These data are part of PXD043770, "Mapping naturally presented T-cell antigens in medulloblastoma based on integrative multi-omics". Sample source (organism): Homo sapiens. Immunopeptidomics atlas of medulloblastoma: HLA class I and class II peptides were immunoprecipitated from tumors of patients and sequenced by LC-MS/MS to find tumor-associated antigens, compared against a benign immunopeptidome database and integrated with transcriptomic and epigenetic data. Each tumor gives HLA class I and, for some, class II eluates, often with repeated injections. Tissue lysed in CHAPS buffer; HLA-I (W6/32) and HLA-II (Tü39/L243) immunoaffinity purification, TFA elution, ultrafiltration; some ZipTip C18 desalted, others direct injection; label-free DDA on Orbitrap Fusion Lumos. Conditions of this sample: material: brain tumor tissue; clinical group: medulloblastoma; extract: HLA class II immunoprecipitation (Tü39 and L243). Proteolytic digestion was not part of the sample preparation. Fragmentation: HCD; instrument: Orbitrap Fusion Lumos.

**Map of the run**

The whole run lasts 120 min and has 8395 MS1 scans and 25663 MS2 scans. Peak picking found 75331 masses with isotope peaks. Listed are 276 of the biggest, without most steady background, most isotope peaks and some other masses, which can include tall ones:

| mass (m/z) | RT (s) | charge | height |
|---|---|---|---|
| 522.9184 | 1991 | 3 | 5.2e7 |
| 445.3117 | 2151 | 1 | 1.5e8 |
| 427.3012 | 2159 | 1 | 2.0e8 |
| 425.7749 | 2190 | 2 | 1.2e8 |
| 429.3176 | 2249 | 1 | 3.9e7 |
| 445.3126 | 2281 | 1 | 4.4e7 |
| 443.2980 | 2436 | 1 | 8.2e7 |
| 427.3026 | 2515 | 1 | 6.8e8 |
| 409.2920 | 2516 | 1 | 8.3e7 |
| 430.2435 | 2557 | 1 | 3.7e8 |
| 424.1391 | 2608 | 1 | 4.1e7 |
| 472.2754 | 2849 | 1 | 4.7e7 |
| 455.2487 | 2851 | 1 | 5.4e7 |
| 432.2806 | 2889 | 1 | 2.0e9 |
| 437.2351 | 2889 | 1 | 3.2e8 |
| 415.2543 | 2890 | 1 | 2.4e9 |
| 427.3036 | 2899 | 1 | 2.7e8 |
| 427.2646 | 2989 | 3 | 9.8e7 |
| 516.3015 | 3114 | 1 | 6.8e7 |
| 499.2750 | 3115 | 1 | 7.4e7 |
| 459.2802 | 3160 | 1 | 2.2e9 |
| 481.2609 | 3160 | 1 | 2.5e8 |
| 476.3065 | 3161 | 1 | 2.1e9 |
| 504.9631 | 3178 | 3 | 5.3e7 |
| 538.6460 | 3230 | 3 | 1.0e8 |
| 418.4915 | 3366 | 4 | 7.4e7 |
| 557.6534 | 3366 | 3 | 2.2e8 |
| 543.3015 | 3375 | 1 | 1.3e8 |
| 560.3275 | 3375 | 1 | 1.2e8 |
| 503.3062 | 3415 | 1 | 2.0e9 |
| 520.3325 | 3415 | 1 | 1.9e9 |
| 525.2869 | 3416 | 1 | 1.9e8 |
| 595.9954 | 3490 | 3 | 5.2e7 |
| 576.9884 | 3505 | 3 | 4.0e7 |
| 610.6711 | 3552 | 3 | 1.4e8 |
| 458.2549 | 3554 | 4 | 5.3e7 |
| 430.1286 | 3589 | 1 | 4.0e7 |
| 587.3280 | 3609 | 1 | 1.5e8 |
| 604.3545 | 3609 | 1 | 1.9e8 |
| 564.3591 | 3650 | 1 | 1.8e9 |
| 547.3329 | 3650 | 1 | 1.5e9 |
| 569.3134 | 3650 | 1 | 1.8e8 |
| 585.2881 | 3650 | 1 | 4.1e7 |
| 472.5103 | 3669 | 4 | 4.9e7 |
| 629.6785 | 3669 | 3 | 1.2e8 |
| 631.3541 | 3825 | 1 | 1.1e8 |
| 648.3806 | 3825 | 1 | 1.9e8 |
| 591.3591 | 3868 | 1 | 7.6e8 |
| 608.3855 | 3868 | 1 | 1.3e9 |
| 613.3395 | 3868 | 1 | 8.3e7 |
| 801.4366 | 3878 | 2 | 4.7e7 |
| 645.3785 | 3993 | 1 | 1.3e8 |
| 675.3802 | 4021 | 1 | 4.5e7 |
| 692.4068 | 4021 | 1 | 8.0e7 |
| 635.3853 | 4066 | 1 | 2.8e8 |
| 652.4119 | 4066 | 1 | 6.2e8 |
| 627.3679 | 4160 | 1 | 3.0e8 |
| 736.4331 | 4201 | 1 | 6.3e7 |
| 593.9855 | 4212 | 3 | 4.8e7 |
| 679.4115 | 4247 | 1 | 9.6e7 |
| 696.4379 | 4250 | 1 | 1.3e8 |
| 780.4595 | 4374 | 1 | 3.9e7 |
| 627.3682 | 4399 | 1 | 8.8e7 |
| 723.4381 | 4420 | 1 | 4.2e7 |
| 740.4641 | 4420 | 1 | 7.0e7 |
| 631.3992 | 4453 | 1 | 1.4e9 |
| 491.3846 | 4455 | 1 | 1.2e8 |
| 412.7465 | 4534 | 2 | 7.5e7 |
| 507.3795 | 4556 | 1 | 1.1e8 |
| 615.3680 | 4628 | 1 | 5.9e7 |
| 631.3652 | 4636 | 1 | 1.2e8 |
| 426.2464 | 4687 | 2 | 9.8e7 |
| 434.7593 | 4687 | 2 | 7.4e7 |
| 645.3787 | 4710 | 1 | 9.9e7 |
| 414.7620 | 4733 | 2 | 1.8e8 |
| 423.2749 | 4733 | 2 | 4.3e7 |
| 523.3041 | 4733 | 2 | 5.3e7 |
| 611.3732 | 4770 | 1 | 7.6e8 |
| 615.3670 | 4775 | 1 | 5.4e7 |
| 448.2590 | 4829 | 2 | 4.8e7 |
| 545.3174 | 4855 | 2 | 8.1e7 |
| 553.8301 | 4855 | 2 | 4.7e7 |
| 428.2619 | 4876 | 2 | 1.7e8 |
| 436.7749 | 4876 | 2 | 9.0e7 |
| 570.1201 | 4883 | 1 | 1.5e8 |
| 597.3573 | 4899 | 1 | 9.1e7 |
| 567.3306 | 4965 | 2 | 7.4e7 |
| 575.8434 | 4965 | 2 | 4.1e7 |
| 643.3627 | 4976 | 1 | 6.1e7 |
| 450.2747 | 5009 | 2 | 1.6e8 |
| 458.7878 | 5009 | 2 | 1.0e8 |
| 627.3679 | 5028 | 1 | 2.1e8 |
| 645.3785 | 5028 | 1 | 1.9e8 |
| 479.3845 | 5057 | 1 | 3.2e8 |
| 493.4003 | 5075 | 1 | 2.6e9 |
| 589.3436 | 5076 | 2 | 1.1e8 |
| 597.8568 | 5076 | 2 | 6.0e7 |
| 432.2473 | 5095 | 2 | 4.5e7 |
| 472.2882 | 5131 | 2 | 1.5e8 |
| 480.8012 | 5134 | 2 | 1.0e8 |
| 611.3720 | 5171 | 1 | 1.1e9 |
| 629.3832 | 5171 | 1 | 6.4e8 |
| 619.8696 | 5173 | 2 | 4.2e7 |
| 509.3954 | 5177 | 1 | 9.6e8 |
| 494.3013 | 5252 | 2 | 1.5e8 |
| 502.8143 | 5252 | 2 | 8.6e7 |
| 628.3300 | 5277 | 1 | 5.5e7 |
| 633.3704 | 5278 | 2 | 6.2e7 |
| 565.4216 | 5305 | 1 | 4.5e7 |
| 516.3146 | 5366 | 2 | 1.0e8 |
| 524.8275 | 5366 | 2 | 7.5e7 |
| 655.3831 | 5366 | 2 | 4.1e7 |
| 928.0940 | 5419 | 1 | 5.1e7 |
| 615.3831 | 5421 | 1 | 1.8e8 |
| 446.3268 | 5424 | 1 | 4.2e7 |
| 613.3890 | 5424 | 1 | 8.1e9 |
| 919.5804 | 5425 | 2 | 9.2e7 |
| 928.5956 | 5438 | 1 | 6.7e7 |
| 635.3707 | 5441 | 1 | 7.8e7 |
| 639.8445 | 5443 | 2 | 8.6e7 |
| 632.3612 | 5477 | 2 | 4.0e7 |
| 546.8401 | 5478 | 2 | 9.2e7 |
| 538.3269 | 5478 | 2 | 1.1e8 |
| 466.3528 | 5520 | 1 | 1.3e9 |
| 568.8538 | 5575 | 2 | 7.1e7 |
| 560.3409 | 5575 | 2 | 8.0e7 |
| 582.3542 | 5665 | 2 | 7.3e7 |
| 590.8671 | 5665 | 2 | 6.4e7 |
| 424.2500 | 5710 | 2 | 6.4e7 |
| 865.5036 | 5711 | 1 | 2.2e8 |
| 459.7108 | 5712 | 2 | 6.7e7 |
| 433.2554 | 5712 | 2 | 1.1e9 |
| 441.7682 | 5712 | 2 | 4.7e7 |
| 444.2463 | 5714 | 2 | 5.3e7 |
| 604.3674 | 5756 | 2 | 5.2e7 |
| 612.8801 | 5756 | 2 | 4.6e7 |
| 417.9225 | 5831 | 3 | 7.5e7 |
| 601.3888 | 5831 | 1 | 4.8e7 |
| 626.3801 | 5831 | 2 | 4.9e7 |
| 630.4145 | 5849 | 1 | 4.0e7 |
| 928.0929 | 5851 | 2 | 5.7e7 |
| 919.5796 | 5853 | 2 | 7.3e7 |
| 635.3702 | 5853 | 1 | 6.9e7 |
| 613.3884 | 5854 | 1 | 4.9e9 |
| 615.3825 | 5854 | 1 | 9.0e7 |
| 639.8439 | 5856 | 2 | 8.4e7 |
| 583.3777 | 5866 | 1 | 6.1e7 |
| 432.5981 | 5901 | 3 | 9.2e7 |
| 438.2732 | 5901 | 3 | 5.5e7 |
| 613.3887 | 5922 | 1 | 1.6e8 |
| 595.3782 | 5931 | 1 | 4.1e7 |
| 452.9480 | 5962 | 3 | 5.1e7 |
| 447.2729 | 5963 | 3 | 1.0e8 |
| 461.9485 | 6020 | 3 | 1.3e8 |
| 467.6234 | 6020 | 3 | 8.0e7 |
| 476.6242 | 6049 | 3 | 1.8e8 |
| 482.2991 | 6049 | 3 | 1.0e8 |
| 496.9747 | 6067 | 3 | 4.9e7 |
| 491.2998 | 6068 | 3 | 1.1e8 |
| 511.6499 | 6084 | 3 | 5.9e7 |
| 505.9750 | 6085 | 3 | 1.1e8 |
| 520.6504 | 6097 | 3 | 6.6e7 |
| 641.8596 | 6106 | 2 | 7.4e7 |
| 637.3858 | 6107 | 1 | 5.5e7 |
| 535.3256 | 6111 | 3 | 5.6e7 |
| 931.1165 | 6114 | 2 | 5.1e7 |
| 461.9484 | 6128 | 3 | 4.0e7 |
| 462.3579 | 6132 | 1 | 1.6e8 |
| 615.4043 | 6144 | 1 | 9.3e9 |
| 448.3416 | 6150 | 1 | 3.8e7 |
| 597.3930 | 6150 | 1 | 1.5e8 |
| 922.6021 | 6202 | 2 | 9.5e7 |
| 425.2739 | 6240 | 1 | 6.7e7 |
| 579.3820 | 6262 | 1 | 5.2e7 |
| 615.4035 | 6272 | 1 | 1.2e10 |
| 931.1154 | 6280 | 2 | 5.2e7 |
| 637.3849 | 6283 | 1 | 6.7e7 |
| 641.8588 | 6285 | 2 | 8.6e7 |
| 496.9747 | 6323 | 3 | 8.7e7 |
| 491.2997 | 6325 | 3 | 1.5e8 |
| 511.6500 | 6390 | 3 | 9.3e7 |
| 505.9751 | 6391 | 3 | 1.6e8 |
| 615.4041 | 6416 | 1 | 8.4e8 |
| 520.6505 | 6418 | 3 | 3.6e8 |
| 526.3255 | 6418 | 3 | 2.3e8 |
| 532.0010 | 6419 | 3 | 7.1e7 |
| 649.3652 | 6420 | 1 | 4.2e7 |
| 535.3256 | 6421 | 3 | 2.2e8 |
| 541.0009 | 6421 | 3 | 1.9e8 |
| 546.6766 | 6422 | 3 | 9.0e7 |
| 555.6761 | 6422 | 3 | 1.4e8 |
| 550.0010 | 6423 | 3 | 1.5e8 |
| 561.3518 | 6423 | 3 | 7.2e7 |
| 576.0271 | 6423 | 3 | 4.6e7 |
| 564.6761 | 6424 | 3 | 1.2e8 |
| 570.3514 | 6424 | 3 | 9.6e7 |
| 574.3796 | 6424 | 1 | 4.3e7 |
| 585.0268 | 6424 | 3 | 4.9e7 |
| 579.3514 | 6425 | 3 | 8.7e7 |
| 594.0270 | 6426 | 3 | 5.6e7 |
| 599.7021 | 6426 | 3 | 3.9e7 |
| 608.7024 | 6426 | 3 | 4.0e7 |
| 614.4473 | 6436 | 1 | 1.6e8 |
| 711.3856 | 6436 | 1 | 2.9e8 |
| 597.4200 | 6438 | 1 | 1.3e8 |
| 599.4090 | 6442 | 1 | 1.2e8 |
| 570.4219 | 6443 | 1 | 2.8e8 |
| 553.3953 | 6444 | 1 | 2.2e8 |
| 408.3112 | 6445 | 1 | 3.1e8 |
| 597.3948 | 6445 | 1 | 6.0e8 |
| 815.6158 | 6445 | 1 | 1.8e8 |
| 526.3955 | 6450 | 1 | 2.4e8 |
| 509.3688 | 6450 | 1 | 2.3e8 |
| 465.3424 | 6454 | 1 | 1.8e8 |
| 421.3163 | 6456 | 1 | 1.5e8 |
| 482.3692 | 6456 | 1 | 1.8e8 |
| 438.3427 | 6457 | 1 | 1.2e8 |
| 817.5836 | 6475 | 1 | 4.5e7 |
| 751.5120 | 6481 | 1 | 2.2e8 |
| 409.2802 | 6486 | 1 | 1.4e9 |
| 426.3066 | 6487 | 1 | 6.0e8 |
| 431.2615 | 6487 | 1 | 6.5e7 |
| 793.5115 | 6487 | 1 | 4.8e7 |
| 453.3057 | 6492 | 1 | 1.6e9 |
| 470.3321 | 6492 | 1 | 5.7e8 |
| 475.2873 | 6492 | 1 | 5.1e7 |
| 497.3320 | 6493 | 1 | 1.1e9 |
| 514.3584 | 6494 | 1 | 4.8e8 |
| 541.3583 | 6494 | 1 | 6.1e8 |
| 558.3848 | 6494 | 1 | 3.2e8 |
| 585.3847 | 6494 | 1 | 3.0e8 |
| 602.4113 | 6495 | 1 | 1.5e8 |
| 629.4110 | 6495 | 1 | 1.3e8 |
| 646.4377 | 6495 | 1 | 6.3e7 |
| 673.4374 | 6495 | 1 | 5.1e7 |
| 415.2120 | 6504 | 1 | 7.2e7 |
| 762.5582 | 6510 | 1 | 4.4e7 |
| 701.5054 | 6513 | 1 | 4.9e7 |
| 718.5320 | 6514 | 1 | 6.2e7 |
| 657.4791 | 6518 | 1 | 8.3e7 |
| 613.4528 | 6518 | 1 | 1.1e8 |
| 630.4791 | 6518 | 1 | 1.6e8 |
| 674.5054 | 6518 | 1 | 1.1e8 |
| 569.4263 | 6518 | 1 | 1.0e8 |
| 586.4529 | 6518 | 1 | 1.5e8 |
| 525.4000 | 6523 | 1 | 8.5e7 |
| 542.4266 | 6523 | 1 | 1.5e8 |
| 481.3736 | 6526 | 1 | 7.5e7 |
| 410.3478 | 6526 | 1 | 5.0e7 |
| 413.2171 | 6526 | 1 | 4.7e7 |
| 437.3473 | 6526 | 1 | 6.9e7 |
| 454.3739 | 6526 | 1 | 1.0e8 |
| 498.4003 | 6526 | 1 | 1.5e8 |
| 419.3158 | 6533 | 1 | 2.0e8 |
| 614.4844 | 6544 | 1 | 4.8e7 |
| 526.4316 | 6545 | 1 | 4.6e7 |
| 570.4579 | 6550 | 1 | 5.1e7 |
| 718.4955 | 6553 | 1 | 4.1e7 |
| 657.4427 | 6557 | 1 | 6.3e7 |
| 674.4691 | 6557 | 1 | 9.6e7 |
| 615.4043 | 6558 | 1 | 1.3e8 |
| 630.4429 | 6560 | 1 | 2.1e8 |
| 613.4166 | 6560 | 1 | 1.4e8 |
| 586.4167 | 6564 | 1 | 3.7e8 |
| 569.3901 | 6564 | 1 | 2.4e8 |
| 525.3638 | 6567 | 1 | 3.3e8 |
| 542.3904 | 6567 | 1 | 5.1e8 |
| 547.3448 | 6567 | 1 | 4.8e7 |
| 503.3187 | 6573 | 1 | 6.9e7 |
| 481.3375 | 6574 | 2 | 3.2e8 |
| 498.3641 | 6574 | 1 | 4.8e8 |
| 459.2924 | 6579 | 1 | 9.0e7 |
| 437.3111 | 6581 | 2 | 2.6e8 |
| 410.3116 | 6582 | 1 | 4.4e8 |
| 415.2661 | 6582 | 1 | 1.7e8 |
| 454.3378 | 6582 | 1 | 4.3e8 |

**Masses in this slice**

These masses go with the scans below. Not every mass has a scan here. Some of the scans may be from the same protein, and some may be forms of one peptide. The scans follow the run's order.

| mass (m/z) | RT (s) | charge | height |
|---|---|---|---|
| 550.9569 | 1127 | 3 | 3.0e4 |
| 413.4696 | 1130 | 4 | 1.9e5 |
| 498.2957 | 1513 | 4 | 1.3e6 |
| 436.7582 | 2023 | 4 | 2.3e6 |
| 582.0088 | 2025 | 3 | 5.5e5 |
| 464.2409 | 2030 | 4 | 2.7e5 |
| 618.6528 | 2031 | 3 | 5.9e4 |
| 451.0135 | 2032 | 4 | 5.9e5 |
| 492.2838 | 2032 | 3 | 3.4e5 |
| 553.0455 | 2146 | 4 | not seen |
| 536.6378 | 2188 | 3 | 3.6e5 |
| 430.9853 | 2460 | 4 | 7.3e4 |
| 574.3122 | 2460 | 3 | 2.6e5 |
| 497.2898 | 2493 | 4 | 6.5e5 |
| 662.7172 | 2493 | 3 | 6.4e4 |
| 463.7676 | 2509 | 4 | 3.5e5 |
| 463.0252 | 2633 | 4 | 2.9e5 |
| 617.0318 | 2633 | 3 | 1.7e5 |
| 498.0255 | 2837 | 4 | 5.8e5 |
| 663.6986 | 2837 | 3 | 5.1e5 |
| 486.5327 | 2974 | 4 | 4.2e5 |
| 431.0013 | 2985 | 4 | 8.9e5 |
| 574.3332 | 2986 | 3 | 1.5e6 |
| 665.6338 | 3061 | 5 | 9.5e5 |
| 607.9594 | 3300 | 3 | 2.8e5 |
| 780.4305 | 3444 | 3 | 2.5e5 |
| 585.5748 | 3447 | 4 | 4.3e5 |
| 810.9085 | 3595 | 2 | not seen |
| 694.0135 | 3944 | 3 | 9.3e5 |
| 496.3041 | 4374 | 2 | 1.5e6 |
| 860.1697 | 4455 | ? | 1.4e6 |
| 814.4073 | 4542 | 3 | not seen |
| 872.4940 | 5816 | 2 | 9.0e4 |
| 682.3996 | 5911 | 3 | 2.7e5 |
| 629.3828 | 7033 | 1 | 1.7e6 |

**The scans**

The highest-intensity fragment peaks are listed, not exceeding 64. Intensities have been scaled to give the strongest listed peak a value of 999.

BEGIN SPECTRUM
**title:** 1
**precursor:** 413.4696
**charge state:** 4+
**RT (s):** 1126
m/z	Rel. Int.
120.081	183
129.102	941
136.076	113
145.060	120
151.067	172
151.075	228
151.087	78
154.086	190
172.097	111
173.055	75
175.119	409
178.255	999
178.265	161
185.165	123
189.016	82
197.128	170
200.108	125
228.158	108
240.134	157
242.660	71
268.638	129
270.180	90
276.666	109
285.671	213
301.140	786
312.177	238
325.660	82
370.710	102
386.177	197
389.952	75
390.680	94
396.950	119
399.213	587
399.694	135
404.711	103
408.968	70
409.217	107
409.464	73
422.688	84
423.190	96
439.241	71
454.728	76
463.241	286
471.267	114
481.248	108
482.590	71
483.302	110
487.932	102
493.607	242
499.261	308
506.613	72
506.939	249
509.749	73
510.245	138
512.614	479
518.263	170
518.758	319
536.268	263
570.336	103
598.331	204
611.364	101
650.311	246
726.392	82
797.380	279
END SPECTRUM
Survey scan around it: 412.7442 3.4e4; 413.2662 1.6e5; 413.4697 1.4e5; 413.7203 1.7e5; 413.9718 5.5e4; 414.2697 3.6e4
Peak labels:
399.213  y_3
512.614  y_13^3
175.119  y_1
518.758  y_8-NH3^2
499.261  b_5
463.241  y_7^2
797.380  y_6
536.268  y_4
650.311  y_5
493.607  y_12^3
312.177  y_2
598.331  b_6
386.177  b_4
120.081  immonium F
518.263  y_4-H2O
268.638  y_4^2
200.108  y_3^2
145.060  a_2
471.267  a_5
481.248  b_5-H2O
409.217  precursor-NH3^4
570.336  a_6
390.680  y_6-NH3^2
726.392  b_7
325.660  y_5^2
454.728  y_7-NH3^2
173.055  b_2
409.464  precursor-NH3^4 isotope
408.968  precursor-H2O^4
Hits:
#1 DGGRLVQKFNHSHR, probability 0.99
From: NSFL1 cofactor p47 (NSFL1C, Q9UNZ2)

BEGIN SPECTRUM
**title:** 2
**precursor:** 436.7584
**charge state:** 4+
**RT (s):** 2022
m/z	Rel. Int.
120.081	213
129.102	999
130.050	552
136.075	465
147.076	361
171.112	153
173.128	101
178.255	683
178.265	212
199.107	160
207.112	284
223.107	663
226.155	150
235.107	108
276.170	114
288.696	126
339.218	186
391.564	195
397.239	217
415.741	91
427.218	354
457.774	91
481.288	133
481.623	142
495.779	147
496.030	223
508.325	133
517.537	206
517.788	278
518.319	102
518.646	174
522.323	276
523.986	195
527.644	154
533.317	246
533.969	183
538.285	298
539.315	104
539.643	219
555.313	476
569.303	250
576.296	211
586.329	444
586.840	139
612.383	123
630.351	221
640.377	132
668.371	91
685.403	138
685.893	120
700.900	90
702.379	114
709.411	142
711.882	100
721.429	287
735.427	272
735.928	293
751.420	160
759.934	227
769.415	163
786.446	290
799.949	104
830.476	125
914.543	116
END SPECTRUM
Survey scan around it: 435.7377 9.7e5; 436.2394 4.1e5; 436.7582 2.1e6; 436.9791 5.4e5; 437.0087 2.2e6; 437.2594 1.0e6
Peak labels:
130.050  y_1-NH3
555.313  b_5
586.329  y_5
147.076  y_1
427.218  int. PTLD
538.285  b_5-NH3
786.446  y_7
569.303  y_5-NH3
533.317  b_14^3
759.934  y_13^2
397.239  y_10^3
120.081  immonium F
769.415  y_7-NH3
751.420  y_13-NH3^2
226.155  b_2
709.411  y_12^2
586.840  y_10-NH3^2
685.403  y_6
481.288  y_4-H2O
830.476  b_7
914.543  y_8
702.379  b_6
539.315  y_14^3
799.949  y_14-NH3^2
668.371  y_6-NH3
415.741  b_7^2
457.774  y_8^2
700.900  y_12-NH3^2
Hits:
#1 KPTLDFKKTVSRPVQ, probability 0.99
From: Hemicentin-1 (HMCN1, Q96RW7)

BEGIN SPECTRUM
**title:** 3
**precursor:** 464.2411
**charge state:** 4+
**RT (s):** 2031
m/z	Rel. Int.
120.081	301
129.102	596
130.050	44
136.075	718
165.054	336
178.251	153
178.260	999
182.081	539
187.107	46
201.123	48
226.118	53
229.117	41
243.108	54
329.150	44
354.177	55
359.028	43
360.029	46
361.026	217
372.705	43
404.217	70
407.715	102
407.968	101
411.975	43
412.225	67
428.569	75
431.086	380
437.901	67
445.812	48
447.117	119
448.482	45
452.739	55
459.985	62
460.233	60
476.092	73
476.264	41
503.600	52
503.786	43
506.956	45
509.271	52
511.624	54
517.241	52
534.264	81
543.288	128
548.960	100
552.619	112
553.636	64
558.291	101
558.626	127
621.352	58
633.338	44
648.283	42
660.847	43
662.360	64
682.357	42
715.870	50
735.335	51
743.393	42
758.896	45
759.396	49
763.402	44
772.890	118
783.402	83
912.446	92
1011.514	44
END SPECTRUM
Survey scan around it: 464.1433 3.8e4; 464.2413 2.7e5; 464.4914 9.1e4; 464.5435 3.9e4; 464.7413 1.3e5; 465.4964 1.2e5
Peak labels:
136.075  immonium Y
182.081  y_1
120.081  immonium F
558.626  b_14^3 isotope
558.291  b_14^3
534.264  b_5
662.360  b_6
459.985  precursor-NH3^4
460.233  precursor-NH3^4 isotope
354.177  b_4-NH3
243.108  int. NGA
226.118  b_2-NH3
517.241  b_5-NH3
509.271  b_13^3
735.335  y_5
763.402  b_13^2
329.150  y_2
660.847  y_10^2
372.705  b_7-NH3^2
Hits:
#1 KNGAYKVETKKYDFY, probability 0.90
From: Cation-independent mannose-6-phosphate receptor (IGF2R, P11717)

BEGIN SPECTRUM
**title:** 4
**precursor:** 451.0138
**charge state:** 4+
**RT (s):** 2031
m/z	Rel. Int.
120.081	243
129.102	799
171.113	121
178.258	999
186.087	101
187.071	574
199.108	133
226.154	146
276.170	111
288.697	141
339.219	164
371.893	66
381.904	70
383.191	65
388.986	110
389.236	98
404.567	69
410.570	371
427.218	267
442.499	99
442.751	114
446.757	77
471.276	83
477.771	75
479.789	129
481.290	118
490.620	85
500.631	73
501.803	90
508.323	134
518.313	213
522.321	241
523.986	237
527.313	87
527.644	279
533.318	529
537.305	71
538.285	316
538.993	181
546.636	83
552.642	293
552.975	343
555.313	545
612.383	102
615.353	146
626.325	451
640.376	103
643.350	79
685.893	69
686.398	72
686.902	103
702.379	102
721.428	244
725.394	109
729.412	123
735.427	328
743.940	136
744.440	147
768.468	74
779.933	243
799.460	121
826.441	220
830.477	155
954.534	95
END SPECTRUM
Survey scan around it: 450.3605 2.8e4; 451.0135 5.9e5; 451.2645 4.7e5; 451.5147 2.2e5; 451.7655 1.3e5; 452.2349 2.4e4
Against scan 2, this peptide measures about 57.02 Da heavier. Recurring here: that scan's b_2, b_5, b_6, b_7 and b_14^3. Shifted by that mass: that scan's y_5 to 643.350 (y_6 here).
Peak labels:
187.071  y_2-NH3
555.313  b_5
533.318  b_14^3
626.325  y_6-NH3
538.285  b_5-NH3
427.218  int. PTLD
120.081  immonium F
779.933  y_14-NH3^2
826.441  y_8-NH3
830.477  b_7
226.154  b_2
615.353  y_11-NH3^2
479.789  b_8^2
729.412  y_13-NH3^2
481.290  int. RPVQ
725.394  y_7-NH3
702.379  b_6
186.087  y_2-H2O
954.534  y_9-NH3
471.276  b_8-NH3^2
643.350  y_6
446.757  precursor-NH3^4
477.771  y_9-NH3^2
537.305  b_5-H2O
383.191  y_4-NH3
Hits:
#1 KPTLDFKKTVSRPVQG, probability 0.90
From: Hemicentin-1 (HMCN1, Q96RW7)

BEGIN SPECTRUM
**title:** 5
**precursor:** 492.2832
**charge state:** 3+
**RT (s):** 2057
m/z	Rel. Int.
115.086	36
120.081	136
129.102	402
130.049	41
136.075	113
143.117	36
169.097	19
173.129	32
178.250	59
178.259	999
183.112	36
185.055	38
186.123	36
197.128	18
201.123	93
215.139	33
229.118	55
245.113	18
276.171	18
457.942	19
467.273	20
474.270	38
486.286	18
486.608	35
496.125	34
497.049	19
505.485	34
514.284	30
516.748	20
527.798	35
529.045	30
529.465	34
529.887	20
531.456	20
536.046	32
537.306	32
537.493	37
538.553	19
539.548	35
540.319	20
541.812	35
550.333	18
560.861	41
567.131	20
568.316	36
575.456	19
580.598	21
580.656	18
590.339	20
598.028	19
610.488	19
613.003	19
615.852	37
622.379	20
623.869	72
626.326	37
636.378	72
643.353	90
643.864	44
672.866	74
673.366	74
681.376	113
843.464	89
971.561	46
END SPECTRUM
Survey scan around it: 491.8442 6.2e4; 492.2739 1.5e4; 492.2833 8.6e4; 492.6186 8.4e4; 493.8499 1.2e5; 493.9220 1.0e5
Peak labels:
120.081  immonium F
681.376  y_12^2
201.123  a_2
643.353  y_6
843.464  y_8
673.366  y_12-NH3^2 isotope
672.866  y_12-NH3^2
636.378  b_11^2
623.869  y_11^2
229.118  b_2
971.561  y_9
626.326  y_6-NH3
541.812  y_10-NH3^2
486.608  precursor-NH3^3
486.286  y_9^2
550.333  y_10^2
Hits:
#1 LDFKKTVSRPVQG, probability 0.99
From: Hemicentin-1 (HMCN1, Q96RW7)

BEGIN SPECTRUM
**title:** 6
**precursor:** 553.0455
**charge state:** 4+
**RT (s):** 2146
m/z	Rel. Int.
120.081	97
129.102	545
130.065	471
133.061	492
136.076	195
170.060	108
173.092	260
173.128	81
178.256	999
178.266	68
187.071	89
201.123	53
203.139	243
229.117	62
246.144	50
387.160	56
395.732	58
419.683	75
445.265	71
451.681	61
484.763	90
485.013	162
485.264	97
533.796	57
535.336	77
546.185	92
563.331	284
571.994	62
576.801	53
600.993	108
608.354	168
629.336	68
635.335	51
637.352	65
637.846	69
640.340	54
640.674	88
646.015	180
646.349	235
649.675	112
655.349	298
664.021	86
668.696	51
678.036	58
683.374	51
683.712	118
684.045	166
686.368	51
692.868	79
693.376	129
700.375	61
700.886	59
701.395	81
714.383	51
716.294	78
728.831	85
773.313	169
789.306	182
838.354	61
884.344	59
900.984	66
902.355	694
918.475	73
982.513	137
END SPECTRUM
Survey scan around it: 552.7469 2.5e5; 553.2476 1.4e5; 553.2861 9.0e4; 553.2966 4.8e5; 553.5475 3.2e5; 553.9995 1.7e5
Peak labels:
129.102  b_2^2
133.061  y_1
655.349  b_16^3
136.076  immonium Y
982.513  b_16^2
600.993  b_15^3
120.081  immonium F
445.265  b_8^2
900.984  b_15^2
229.117  y_2-NH3
395.732  b_7^2
246.144  y_2
Hits:
#1 KKNGAYKVETKKYDFYIN, probability 0.90
From: Cation-independent mannose-6-phosphate receptor (IGF2R, P11717)

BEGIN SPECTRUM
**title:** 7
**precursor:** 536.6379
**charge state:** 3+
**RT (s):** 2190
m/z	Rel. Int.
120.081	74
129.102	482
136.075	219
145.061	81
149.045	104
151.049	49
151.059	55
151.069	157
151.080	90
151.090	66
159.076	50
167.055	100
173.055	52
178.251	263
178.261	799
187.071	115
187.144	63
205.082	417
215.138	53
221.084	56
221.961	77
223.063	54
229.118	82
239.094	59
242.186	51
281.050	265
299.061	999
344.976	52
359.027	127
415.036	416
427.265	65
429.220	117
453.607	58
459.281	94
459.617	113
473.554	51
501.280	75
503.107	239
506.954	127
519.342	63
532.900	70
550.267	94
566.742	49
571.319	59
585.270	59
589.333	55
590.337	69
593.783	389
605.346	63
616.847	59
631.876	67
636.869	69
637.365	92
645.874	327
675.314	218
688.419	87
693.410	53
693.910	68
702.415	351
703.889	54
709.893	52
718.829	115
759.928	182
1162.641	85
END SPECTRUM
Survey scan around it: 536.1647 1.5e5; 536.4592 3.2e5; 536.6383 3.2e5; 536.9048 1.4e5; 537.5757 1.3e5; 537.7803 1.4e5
Peak labels:
205.082  y_2
702.415  b_12^2
645.874  b_11^2
136.075  immonium Y
759.928  b_13^2
187.071  y_2-H2O
637.365  b_11-NH3^2
501.280  y_9-NH3^2
636.869  b_11-H2O^2
693.910  b_12-H2O^2 isotope
427.265  b_4
589.333  b_10^2
693.410  b_12-H2O^2
242.186  b_2
Hits:
#1 KLNAYKTKETLLDA, probability 0.99
From: Collagen alpha-1(XIV) chain (COL14A1, Q05707)

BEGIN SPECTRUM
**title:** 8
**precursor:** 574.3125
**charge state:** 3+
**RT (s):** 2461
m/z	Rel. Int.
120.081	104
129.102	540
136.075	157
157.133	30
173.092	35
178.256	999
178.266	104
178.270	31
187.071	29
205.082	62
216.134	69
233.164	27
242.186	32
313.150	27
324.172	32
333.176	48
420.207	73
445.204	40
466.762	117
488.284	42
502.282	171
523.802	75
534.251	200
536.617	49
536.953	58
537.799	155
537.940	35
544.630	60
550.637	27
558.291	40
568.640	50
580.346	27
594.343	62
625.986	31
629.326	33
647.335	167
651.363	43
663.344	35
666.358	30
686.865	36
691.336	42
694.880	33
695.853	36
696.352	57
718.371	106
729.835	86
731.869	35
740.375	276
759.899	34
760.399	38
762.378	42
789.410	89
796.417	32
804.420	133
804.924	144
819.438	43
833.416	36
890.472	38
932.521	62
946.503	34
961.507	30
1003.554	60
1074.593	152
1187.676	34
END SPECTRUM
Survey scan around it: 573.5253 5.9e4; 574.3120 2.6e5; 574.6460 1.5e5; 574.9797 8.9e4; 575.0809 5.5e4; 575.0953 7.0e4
Peak labels:
740.375  y_13^2
534.251  y_5
502.282  b_8^2
647.335  y_6
136.075  immonium Y
537.799  b_9^2
1074.593  b_9
804.924  y_14^2 isotope
804.420  y_14^2
466.762  b_7^2
718.371  y_7
789.410  y_8
420.207  y_4
216.134  int. SK
932.521  b_7
205.082  y_2
594.343  b_10^2
1003.554  b_8
536.953  y_14^3 isotope
568.640  precursor-NH3^3
536.617  y_14^3
333.176  y_3
651.363  b_11^2
445.204  int. NSKD
1187.676  b_10
629.326  y_6-H2O
694.880  b_12^2
242.186  b_2
324.172  y_6^2
187.071  y_2-H2O
Hits:
#1 IKLREYEAALNSKDA, probability 0.99
From: Lamin-B1 (LMNB1, P20700)

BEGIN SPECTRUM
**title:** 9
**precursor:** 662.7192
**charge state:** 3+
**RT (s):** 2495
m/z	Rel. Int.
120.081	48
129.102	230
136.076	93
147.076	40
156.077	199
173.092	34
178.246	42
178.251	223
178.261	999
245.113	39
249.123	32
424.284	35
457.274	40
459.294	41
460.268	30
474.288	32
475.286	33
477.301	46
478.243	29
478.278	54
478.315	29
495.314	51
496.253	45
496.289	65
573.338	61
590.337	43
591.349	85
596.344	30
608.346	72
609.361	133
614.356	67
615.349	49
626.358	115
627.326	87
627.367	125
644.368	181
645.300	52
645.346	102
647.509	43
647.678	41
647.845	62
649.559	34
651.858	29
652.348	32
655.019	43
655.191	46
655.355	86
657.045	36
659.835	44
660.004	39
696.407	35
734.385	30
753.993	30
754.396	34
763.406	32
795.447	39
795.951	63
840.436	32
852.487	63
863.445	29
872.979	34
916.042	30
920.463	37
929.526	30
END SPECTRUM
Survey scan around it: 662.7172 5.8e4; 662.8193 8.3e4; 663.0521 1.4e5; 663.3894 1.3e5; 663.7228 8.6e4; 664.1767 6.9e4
Peak labels:
156.077  y_1
626.358  y_11-NH3^2
136.076  immonium Y
795.951  b_14^2 isotope
590.337  b_5
795.447  b_14^2
657.045  precursor-NH3^3
696.407  y_6
872.979  y_15^2
474.288  b_8^2
929.526  y_16^2
916.042  b_16^2
Hits:
#1 KLNAYKTKETLLDAIKH, probability 0.90
From: Collagen alpha-1(XIV) chain (COL14A1, Q05707)

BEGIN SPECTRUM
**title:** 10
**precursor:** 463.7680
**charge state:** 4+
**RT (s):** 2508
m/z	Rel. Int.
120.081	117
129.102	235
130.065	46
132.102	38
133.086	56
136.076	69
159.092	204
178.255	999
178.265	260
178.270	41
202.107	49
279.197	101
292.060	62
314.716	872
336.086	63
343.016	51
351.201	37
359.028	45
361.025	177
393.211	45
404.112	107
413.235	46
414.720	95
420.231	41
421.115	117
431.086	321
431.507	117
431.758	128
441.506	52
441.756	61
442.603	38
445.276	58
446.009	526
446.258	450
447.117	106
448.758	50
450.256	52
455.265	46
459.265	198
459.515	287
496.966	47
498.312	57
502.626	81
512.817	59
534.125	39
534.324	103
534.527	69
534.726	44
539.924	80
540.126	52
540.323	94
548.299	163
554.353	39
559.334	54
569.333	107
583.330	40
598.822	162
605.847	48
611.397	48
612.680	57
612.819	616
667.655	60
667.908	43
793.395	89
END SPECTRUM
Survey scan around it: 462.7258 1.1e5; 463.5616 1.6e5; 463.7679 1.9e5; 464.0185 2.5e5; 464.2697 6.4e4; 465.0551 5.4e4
Peak labels:
314.716  y_5^2
612.819  b_11^2
459.515  precursor-NH3^4
459.265  precursor-H2O^4
548.299  b_10^2
431.758  y_15^4 isotope
431.507  y_15^4
414.720  b_7^2
512.817  y_9^2
498.312  y_4-NH3
611.397  y_5-NH3
605.847  y_11^2
Hits:
#1 ESIRRGEVPAELRRLA, probability 0.90
From: NSFL1 cofactor p47 (NSFL1C, Q9UNZ2)

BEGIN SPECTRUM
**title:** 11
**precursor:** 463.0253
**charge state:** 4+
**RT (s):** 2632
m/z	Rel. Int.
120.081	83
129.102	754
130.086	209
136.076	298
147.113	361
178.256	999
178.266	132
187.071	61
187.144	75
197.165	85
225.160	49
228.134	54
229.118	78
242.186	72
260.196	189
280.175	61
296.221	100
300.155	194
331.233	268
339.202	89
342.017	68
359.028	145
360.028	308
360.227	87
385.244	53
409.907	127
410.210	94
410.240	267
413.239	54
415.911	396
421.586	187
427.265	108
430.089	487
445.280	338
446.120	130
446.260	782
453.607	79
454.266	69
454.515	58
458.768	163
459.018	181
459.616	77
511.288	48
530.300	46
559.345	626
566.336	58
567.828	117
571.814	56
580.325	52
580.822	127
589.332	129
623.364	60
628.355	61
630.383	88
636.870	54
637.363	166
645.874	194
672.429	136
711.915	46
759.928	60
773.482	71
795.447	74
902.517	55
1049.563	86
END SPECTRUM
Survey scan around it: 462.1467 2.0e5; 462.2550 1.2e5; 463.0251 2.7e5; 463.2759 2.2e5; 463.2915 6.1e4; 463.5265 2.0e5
Against scan 7, this peptide measures about 241.18 Da heavier. Recurring here: that scan's b_2, b_4, b_10^2, b_11^2 and b_13^2. Moved by the same mass: that scan's y_2 to 446.260 (y_4 here).
Peak labels:
446.260  y_4
129.102  y_1-H2O
559.345  y_5
147.113  y_1
136.076  immonium Y
331.233  y_3
410.240  b_7^2
130.086  y_1-NH3
300.155  int. LDA
645.874  b_11^2
260.196  y_2
459.018  precursor-NH3^4 isotope
637.363  b_11-NH3^2
458.768  precursor-NH3^4
672.429  y_6
589.332  b_10^2
580.822  b_10-NH3^2
427.265  b_4
339.202  b_3-NH3
630.383  y_11^2
229.118  int. LD
795.447  b_14^2
242.186  b_2
773.482  y_7
280.175  y_5^2
187.071  int. DA
759.928  b_13^2
566.336  y_10^2
902.517  y_8
636.870  b_11-H2O^2
228.134  int. LN
413.239  int. LLDA
580.325  b_10-H2O^2
225.160  b_2-NH3
711.915  y_12^2
Hits:
#1 KLNAYKTKETLLDAIK, probability 0.99
From: Collagen alpha-1(XIV) chain (COL14A1, Q05707)

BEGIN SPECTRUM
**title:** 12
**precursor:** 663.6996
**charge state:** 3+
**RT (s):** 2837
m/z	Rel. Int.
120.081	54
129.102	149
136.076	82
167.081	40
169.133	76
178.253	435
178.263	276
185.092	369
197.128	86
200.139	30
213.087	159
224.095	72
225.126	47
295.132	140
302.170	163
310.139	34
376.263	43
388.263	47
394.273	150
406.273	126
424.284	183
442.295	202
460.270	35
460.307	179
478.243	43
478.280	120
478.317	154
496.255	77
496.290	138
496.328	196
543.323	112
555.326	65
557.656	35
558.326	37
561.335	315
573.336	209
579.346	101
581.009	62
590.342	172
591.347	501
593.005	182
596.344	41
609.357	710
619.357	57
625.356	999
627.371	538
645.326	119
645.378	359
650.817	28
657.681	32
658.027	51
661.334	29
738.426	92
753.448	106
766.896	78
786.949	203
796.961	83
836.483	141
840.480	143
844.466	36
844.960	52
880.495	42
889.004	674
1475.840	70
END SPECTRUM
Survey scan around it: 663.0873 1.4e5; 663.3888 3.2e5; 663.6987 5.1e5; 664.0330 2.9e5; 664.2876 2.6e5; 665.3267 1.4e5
Peak labels:
625.356  y_17^3
889.004  y_16^2
185.092  a_2
593.005  y_16^3
302.170  y_3
213.087  b_2
840.480  y_15^2
753.448  y_13^2
796.961  y_14^2
136.076  immonium Y
844.960  b_15^2 isotope
658.027  precursor-NH3^3
880.495  y_16-NH3^2
596.344  int. PSSPVK
844.466  b_15^2
310.139  b_3
Hits:
#1 DPPSSPVKGYRIVYKPVS, probability 0.90
From: Collagen alpha-1(XIV) chain (COL14A1, Q05707)

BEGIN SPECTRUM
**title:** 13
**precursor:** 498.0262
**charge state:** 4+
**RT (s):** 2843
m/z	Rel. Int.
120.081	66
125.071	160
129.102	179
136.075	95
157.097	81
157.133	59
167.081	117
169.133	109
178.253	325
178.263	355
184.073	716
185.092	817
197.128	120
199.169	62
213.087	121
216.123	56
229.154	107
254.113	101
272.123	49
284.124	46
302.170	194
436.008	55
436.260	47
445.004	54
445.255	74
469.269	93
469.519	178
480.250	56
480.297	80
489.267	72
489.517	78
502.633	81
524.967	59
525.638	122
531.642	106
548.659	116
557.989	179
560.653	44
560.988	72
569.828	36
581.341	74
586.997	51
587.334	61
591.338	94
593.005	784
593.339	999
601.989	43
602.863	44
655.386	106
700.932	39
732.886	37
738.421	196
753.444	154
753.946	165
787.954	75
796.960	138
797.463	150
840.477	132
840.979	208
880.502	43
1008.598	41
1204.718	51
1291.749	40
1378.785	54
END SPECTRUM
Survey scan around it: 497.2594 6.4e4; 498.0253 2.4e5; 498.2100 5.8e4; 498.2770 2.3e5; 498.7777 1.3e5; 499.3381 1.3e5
The same neutral mass as scan 12, in a different charge state and at about the same time. Recurring here: that scan's b_2, y_3, y_13^2, y_14^2, y_15^2 and y_16^3.
Peak labels:
593.339  y_16^3 isotope
185.092  a_2
593.005  y_16^3
840.979  y_15^2 isotope
302.170  y_3
469.519  y_17^4 isotope
753.946  y_13^2 isotope
753.444  y_13^2
797.463  y_14^2 isotope
796.960  y_14^2
840.477  y_15^2
213.087  b_2
197.128  int. PV
169.133  int. PV-CO
531.642  y_14^3
655.386  y_11^2
254.113  int. PSS-H2O
136.075  immonium Y
591.338  y_10^2
469.269  y_17^4
502.633  y_13^3
787.954  y_14-H2O^2
445.255  y_16^4 isotope
560.988  y_15^3 isotope
445.004  y_16^4
272.123  int. PSS
560.653  y_15^3
1291.749  y_11-H2O
Hits:
#1 DPPSSPVKGYRIVYKPVS, probability 0.90
From: Collagen alpha-1(XIV) chain (COL14A1, Q05707)

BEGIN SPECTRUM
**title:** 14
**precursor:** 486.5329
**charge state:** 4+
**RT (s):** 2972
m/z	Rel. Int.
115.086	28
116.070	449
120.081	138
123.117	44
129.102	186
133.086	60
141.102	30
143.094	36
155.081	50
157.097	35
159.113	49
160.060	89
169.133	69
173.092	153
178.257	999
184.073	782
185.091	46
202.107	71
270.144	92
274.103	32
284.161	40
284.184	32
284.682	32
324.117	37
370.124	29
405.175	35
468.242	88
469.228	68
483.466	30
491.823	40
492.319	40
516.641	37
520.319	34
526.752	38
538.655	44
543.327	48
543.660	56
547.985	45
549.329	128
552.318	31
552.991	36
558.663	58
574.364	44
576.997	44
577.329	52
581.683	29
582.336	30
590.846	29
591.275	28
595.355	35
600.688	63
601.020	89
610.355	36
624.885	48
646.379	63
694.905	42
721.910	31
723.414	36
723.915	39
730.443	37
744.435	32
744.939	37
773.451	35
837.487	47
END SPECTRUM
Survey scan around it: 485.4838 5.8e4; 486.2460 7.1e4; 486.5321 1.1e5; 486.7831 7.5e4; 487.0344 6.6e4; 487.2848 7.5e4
Peak labels:
116.070  y_1
173.092  y_2
270.144  y_3
646.379  b_11^2
558.663  b_15^3
155.081  y_2-H2O
837.487  b_15^2
185.091  b_2
694.905  b_12^2
284.161  b_3
744.939  b_13^2 isotope
157.097  a_2
744.435  b_13^2
582.336  b_10^2
Hits:
#1 SPVKGYRIVYKPVSVPGP, probability 0.99
From: Collagen alpha-1(XIV) chain (COL14A1, Q05707)

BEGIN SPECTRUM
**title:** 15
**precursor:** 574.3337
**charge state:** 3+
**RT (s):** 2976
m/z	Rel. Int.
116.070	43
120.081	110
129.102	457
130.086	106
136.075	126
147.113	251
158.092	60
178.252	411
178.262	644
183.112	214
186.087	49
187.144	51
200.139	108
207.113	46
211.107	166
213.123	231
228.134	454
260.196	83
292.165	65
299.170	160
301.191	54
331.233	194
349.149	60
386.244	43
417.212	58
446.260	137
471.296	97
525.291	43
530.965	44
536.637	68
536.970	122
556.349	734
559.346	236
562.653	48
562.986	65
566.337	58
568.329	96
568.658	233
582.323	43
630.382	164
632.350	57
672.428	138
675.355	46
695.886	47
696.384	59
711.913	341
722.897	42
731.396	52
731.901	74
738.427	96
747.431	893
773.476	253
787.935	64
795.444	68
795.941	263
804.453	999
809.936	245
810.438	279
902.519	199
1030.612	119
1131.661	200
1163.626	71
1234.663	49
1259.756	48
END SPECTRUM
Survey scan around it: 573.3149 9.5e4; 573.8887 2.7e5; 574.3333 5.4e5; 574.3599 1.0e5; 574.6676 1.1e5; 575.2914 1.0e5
Compared with scan 11, this peptide measures about 128.09 Da lighter. The peaks in common include that scan's y_4, y_5, y_6, y_7, y_8, y_10^2, y_11^2 and y_12^2. Shifted by that mass, divided by the ion's charge: that scan's b_4 to 299.170 (b_3 here), b_13^2 to 695.886 (b_12^2 here), b_14^2 to 731.396 (b_13^2 here).
Peak labels:
804.453  y_14^2
747.431  y_13^2
129.102  y_1-H2O
228.134  b_2
711.913  y_12^2
795.941  y_14-NH3^2
773.476  y_7
147.113  y_1
559.346  y_5
568.658  precursor-NH3^3
1131.661  y_10
902.519  y_8
331.233  y_3
211.107  b_2-NH3
630.382  y_11^2
299.170  b_3
672.428  y_6
446.260  y_4
136.075  immonium Y
536.970  y_14^3 isotope
1030.612  y_9
200.139  a_2
130.086  y_1-NH3
568.329  precursor-H2O^3
738.427  y_13-H2O^2
260.196  y_2
731.901  b_13^2 isotope
795.444  y_14-H2O^2
536.637  y_14^3
292.165  int. YK
787.935  b_14^2
349.149  int. NAY
158.092  int. NA-CO
696.384  b_12^2 isotope
566.337  y_10^2
731.396  b_13^2
186.087  int. NA
1259.756  y_11
695.886  b_12^2
Hits:
#1 LNAYKTKETLLDAIK, probability 0.99
From: Collagen alpha-1(XIV) chain (COL14A1, Q05707)

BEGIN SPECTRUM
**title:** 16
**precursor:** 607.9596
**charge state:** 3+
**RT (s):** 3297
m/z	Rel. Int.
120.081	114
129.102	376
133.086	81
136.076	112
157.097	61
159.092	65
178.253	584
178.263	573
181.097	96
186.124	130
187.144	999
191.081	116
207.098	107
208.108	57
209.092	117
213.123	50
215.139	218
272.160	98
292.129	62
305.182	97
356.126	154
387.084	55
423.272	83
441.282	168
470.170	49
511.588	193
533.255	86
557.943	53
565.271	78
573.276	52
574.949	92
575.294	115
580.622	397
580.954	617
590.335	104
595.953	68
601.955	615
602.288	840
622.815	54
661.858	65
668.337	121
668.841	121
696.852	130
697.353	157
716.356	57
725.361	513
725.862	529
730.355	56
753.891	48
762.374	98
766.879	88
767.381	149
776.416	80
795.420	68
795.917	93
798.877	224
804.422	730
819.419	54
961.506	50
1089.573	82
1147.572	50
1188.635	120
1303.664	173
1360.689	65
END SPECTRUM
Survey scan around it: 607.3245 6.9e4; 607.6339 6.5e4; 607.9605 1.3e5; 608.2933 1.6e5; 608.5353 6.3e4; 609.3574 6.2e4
Peak labels:
602.288  precursor-NH3^3
601.955  precursor-H2O^3
725.862  y_13^2 isotope
725.361  y_13^2
798.877  y_14^2
697.353  y_12^2 isotope
356.126  b_3-NH3
767.381  y_14-CH4SO^2 isotope
696.852  y_12^2
668.841  y_11^2 isotope
668.337  y_11^2
209.092  b_2-NH3
575.294  y_10^2
207.098  y_2
766.879  y_14-CH4SO^2
776.416  y_7
565.271  y_15^3
159.092  immonium W
208.108  b_2-H2O
716.356  y_13-H2O^2
470.170  b_5-NH3
Hits:
#1 QPM[Oxidation]GGWEMIRKIGDTS, probability 0.90
From: Lamin-B1 (LMNB1, P20700)

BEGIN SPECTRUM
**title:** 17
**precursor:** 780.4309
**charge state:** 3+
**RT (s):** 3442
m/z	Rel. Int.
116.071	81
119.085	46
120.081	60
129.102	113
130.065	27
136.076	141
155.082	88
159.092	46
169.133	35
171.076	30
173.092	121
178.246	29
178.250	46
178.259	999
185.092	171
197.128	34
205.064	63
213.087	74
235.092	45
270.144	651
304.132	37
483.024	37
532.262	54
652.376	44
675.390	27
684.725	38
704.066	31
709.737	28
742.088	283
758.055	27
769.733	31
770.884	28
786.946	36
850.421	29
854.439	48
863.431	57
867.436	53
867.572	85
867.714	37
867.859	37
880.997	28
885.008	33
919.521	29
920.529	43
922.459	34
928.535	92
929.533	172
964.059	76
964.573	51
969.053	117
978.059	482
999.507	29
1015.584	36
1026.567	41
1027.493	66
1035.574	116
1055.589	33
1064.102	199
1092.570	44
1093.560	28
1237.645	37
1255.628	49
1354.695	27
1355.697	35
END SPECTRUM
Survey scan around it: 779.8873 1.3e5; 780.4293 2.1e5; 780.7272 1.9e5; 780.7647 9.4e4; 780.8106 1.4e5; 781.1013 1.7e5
Compared with scan 12, this peptide measures about 350.19 Da heavier. Recurring here: that scan's b_2. Moved by the same mass, divided by the ion's charge: that scan's y_13^2 to 928.535 (y_17^2 here), y_15^2 to 1015.584 (y_19^2 here), y_16^2 to 1064.102 (y_20^2 here), y_16^3 to 709.737 (y_20^3 here), y_17^3 to 742.088 (y_21^3 here).
Peak labels:
270.144  y_3
742.088  y_21^3
1064.102  y_20^2
185.092  a_2
136.076  immonium Y
173.092  y_2
1035.574  b_19^2
928.535  y_17^2
155.082  y_2-H2O
116.071  y_1
213.087  b_2
1026.567  b_19-H2O^2
1015.584  y_19^2
1055.589  y_20-NH3^2
709.737  y_20^3
Hits:
#1 DPPSSPVKGYRIVYKPVSVPGP, probability 0.90
From: Collagen alpha-1(XIV) chain (COL14A1, Q05707)

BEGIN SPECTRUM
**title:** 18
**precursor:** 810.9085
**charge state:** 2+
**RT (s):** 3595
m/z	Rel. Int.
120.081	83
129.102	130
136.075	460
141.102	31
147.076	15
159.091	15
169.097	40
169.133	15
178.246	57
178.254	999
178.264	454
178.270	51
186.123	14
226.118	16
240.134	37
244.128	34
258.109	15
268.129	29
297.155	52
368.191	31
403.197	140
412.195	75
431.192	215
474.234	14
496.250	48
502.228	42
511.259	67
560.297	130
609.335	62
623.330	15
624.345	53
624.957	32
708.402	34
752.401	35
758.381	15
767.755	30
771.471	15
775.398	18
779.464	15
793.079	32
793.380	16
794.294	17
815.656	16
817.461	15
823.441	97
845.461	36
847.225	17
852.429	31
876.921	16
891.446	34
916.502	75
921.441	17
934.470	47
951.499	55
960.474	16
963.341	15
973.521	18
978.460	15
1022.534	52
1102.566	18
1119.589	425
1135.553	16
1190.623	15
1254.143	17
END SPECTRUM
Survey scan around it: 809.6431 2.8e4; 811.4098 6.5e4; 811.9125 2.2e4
Peak labels:
136.075  immonium Y
1119.589  y_11
431.192  b_4
403.197  a_4
560.297  y_11^2
823.441  y_8
412.195  y_4
511.259  y_5
609.335  int. PAQAQI
951.499  y_9
624.345  y_6
1022.534  y_10
297.155  int. PAQ
496.250  int. PAQAQ
934.470  y_9-NH3
502.228  b_5
240.134  a_3
752.401  y_7
368.191  int. APAQ
268.129  b_3
1102.566  y_11-NH3
1190.623  y_12
258.109  y_3-NH3
147.076  y_1
474.234  a_5
Hits:
#1 [Gln->pyro-Glu]-QGVYAPAQAQIVHAGQ, probability 0.99
From: MAM domain-containing glycosylphosphatidylinositol anchor protein 1 (MDGA1, Q8NFP4)

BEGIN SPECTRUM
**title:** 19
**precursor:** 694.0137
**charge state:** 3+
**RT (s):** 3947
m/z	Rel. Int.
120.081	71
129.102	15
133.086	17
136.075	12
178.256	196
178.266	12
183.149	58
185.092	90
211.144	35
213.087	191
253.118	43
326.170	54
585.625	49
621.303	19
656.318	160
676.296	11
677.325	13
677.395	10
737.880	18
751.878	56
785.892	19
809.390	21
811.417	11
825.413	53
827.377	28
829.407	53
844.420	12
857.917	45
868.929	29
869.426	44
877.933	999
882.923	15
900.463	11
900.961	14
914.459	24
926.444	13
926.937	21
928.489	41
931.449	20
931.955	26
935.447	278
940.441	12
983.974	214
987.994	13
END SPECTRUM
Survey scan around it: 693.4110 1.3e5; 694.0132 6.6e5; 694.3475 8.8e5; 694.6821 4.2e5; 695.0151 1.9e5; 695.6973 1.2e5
Peak labels:
877.933  y_15^2
935.447  y_16^2
983.974  y_17^2
213.087  int. PD
656.318  y_17^3
185.092  int. PS
120.081  immonium F
183.149  a_2
326.170  b_3
829.407  y_14^2
585.625  y_15^3
869.426  y_15-NH3^2
253.118  y_2
928.489  y_8
211.144  b_2
868.929  y_15-H2O^2
914.459  b_16^2
926.937  y_16-NH3^2
785.892  y_13^2
677.325  b_7-H2O
926.444  y_16-H2O^2
987.994  b_17^2
136.075  immonium Y
Hits:
#1 LPDPSGQWRDTRVYGVFS, probability 0.90
From: Semaphorin-7A (SEMA7A, O75326)

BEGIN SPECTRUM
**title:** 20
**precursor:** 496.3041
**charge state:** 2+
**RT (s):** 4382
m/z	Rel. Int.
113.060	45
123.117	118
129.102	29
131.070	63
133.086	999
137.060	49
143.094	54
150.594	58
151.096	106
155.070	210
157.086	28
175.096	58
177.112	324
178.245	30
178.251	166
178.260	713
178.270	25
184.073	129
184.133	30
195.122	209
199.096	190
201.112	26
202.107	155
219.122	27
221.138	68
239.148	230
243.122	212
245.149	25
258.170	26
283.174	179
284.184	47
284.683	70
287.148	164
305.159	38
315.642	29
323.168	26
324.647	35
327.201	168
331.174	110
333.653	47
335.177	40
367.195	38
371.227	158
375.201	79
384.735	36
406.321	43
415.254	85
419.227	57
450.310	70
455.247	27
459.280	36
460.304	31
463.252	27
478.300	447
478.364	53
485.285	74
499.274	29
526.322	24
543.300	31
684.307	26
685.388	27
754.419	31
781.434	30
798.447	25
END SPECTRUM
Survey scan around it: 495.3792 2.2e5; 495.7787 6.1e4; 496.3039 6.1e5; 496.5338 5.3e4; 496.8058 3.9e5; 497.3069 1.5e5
Peak labels: no ion series assigned
Hits: not identified

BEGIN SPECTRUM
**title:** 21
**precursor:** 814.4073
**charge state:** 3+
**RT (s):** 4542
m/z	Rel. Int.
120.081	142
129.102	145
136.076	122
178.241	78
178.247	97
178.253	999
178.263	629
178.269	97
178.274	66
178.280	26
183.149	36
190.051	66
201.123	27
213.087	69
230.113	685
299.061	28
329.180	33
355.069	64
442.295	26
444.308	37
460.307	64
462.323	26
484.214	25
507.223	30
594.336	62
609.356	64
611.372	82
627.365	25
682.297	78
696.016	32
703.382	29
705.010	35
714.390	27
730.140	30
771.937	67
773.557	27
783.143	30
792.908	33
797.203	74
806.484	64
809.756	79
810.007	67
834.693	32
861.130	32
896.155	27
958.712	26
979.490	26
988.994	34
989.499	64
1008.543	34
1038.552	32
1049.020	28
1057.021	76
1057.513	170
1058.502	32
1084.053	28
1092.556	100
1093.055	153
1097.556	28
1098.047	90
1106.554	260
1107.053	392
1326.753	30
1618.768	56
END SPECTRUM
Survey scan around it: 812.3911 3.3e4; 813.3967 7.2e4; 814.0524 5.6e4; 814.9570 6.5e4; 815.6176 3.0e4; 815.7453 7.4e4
Peak labels:
230.113  y_2
1107.053  b_19^2 isotope
1106.554  b_19^2
120.081  immonium F
1098.047  b_19-NH3^2
1057.021  b_18^2
213.087  y_2-NH3
1618.768  b_14
329.180  y_3
507.223  int. PFFD
1097.556  b_19-H2O^2
979.490  y_17^2
484.214  b_4
Hits:
#1 RPDDSLEPFFDSLVKQTHVPN, probability 0.90
From: Beta-secretase 1 (BACE1, P56817)

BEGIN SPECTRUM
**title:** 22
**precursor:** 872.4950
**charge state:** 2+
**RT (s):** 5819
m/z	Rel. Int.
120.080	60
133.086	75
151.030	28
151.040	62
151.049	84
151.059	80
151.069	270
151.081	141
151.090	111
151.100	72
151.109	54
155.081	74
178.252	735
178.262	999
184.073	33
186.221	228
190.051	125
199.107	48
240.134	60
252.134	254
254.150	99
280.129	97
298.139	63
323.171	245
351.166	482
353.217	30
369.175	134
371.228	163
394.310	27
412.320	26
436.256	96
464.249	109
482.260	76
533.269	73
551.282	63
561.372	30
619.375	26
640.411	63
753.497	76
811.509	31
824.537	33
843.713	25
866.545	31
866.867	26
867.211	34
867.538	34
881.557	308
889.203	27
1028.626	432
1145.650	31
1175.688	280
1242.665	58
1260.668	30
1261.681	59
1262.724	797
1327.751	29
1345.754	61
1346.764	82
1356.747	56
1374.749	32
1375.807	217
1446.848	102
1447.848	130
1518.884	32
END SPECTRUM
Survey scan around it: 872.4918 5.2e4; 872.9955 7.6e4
Peak labels:
1262.724  y_12
351.166  b_4-H2O
1028.626  y_10
881.557  y_9
1175.688  y_11
1375.807  y_13
371.228  y_4
369.175  b_4
1447.848  y_14 isotope
464.249  b_5-H2O
1446.848  y_14
254.150  int. PGV
280.129  b_3-H2O
482.260  b_5
753.497  y_7
155.081  int. PG
298.139  b_3
640.411  y_6
551.282  b_6-H2O
240.134  int. PAA
120.080  immonium F
1242.665  b_12-H2O
199.107  a_2
824.537  y_8
1260.668  b_12
353.217  y_4-H2O
Hits:
#1 EPAAISFFGALRIPGVV, probability 0.99
From: Glucose-6-phosphate exchanger SLC37A2 (SLC37A2, Q8TED4)

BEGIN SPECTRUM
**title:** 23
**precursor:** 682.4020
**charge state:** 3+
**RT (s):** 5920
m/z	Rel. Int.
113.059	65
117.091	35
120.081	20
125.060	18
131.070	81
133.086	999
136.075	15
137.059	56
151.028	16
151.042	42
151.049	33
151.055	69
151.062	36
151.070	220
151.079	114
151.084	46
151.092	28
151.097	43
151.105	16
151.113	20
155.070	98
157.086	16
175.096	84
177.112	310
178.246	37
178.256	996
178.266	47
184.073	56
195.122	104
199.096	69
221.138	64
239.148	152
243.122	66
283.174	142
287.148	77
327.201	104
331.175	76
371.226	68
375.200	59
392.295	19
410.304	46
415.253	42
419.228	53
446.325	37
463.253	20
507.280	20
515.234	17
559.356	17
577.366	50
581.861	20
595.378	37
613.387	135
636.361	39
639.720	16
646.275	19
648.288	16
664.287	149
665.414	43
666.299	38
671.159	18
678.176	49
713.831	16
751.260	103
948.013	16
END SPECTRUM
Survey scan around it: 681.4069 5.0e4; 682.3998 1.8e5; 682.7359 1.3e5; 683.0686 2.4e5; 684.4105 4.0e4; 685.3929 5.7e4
Peak labels: no ion series assigned
Hits: unknown

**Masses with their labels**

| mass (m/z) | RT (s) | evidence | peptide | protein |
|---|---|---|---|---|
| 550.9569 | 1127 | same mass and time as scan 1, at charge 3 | DGGRLVQKFNHSHR | NSFL1C |
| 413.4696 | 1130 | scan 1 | DGGRLVQKFNHSHR | NSFL1C |
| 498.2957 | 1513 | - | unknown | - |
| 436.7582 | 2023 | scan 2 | KPTLDFKKTVSRPVQ | HMCN1 |
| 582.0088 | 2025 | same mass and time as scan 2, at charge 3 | KPTLDFKKTVSRPVQ | HMCN1 |
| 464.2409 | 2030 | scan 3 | KNGAYKVETKKYDFY | IGF2R |
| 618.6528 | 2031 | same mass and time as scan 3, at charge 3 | KNGAYKVETKKYDFY | IGF2R |
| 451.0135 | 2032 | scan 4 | KPTLDFKKTVSRPVQG | HMCN1 |
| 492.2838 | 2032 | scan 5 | LDFKKTVSRPVQG | HMCN1 |
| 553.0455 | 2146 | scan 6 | KKNGAYKVETKKYDFYIN | IGF2R |
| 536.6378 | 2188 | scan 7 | KLNAYKTKETLLDA | COL14A1 |
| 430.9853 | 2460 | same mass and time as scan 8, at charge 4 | IKLREYEAALNSKDA | LMNB1 |
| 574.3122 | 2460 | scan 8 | IKLREYEAALNSKDA | LMNB1 |
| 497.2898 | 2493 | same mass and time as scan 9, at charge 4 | KLNAYKTKETLLDAIKH | COL14A1 |
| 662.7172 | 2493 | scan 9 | KLNAYKTKETLLDAIKH | COL14A1 |
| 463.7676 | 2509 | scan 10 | ESIRRGEVPAELRRLA | NSFL1C |
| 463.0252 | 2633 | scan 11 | KLNAYKTKETLLDAIK | COL14A1 |
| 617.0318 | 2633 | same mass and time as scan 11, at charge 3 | KLNAYKTKETLLDAIK | COL14A1 |
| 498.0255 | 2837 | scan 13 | DPPSSPVKGYRIVYKPVS | COL14A1 |
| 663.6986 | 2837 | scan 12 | DPPSSPVKGYRIVYKPVS | COL14A1 |
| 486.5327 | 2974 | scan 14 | SPVKGYRIVYKPVSVPGP | COL14A1 |
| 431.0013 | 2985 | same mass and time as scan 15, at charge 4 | LNAYKTKETLLDAIK | COL14A1 |
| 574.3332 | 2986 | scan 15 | LNAYKTKETLLDAIK | COL14A1 |
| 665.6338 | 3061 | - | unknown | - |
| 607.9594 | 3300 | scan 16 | QPM[Oxidation]GGWEMIRKIGDTS | LMNB1 |
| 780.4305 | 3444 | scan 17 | DPPSSPVKGYRIVYKPVSVPGP | COL14A1 |
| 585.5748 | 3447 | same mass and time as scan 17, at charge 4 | DPPSSPVKGYRIVYKPVSVPGP | COL14A1 |
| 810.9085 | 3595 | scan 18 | [Gln->pyro-Glu]-QGVYAPAQAQIVHAGQ | MDGA1 |
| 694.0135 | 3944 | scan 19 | LPDPSGQWRDTRVYGVFS | SEMA7A |
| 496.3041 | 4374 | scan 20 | unknown | - |
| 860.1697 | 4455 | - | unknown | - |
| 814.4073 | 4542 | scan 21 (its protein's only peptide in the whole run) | RPDDSLEPFFDSLVKQTHVPN | BACE1 (rests on one peptide) |
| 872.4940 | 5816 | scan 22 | EPAAISFFGALRIPGVV | SLC37A2 |
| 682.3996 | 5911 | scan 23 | unknown | - |
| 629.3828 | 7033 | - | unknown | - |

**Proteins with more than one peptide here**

- Scans 1 and 10: 2 peptides of NSFL1 cofactor p47 (NSFL1C, Q9UNZ2). These scans cover residues 211-226 and 304-317 of its 370 residues.
- Scans 2, 4 and 5: 3 peptides of Hemicentin-1 (HMCN1, Q96RW7). These scans cover residues 326-341 of its 5635 residues.
- Scans 3 and 6: 2 peptides of Cation-independent mannose-6-phosphate receptor (IGF2R, P11717). These scans cover residues 645-662 of its 2491 residues.
- Scans 7, 9, 11, 12, 13, 14, 15 and 17: 7 peptides of Collagen alpha-1(XIV) chain (COL14A1, Q05707). These scans cover residues 850-871 and 1086-1102 of its 1796 residues.
- Scans 8 and 16: 2 peptides of Lamin-B1 (LMNB1, P20700). These scans cover residues 133-147 and 464-479 of its 586 residues.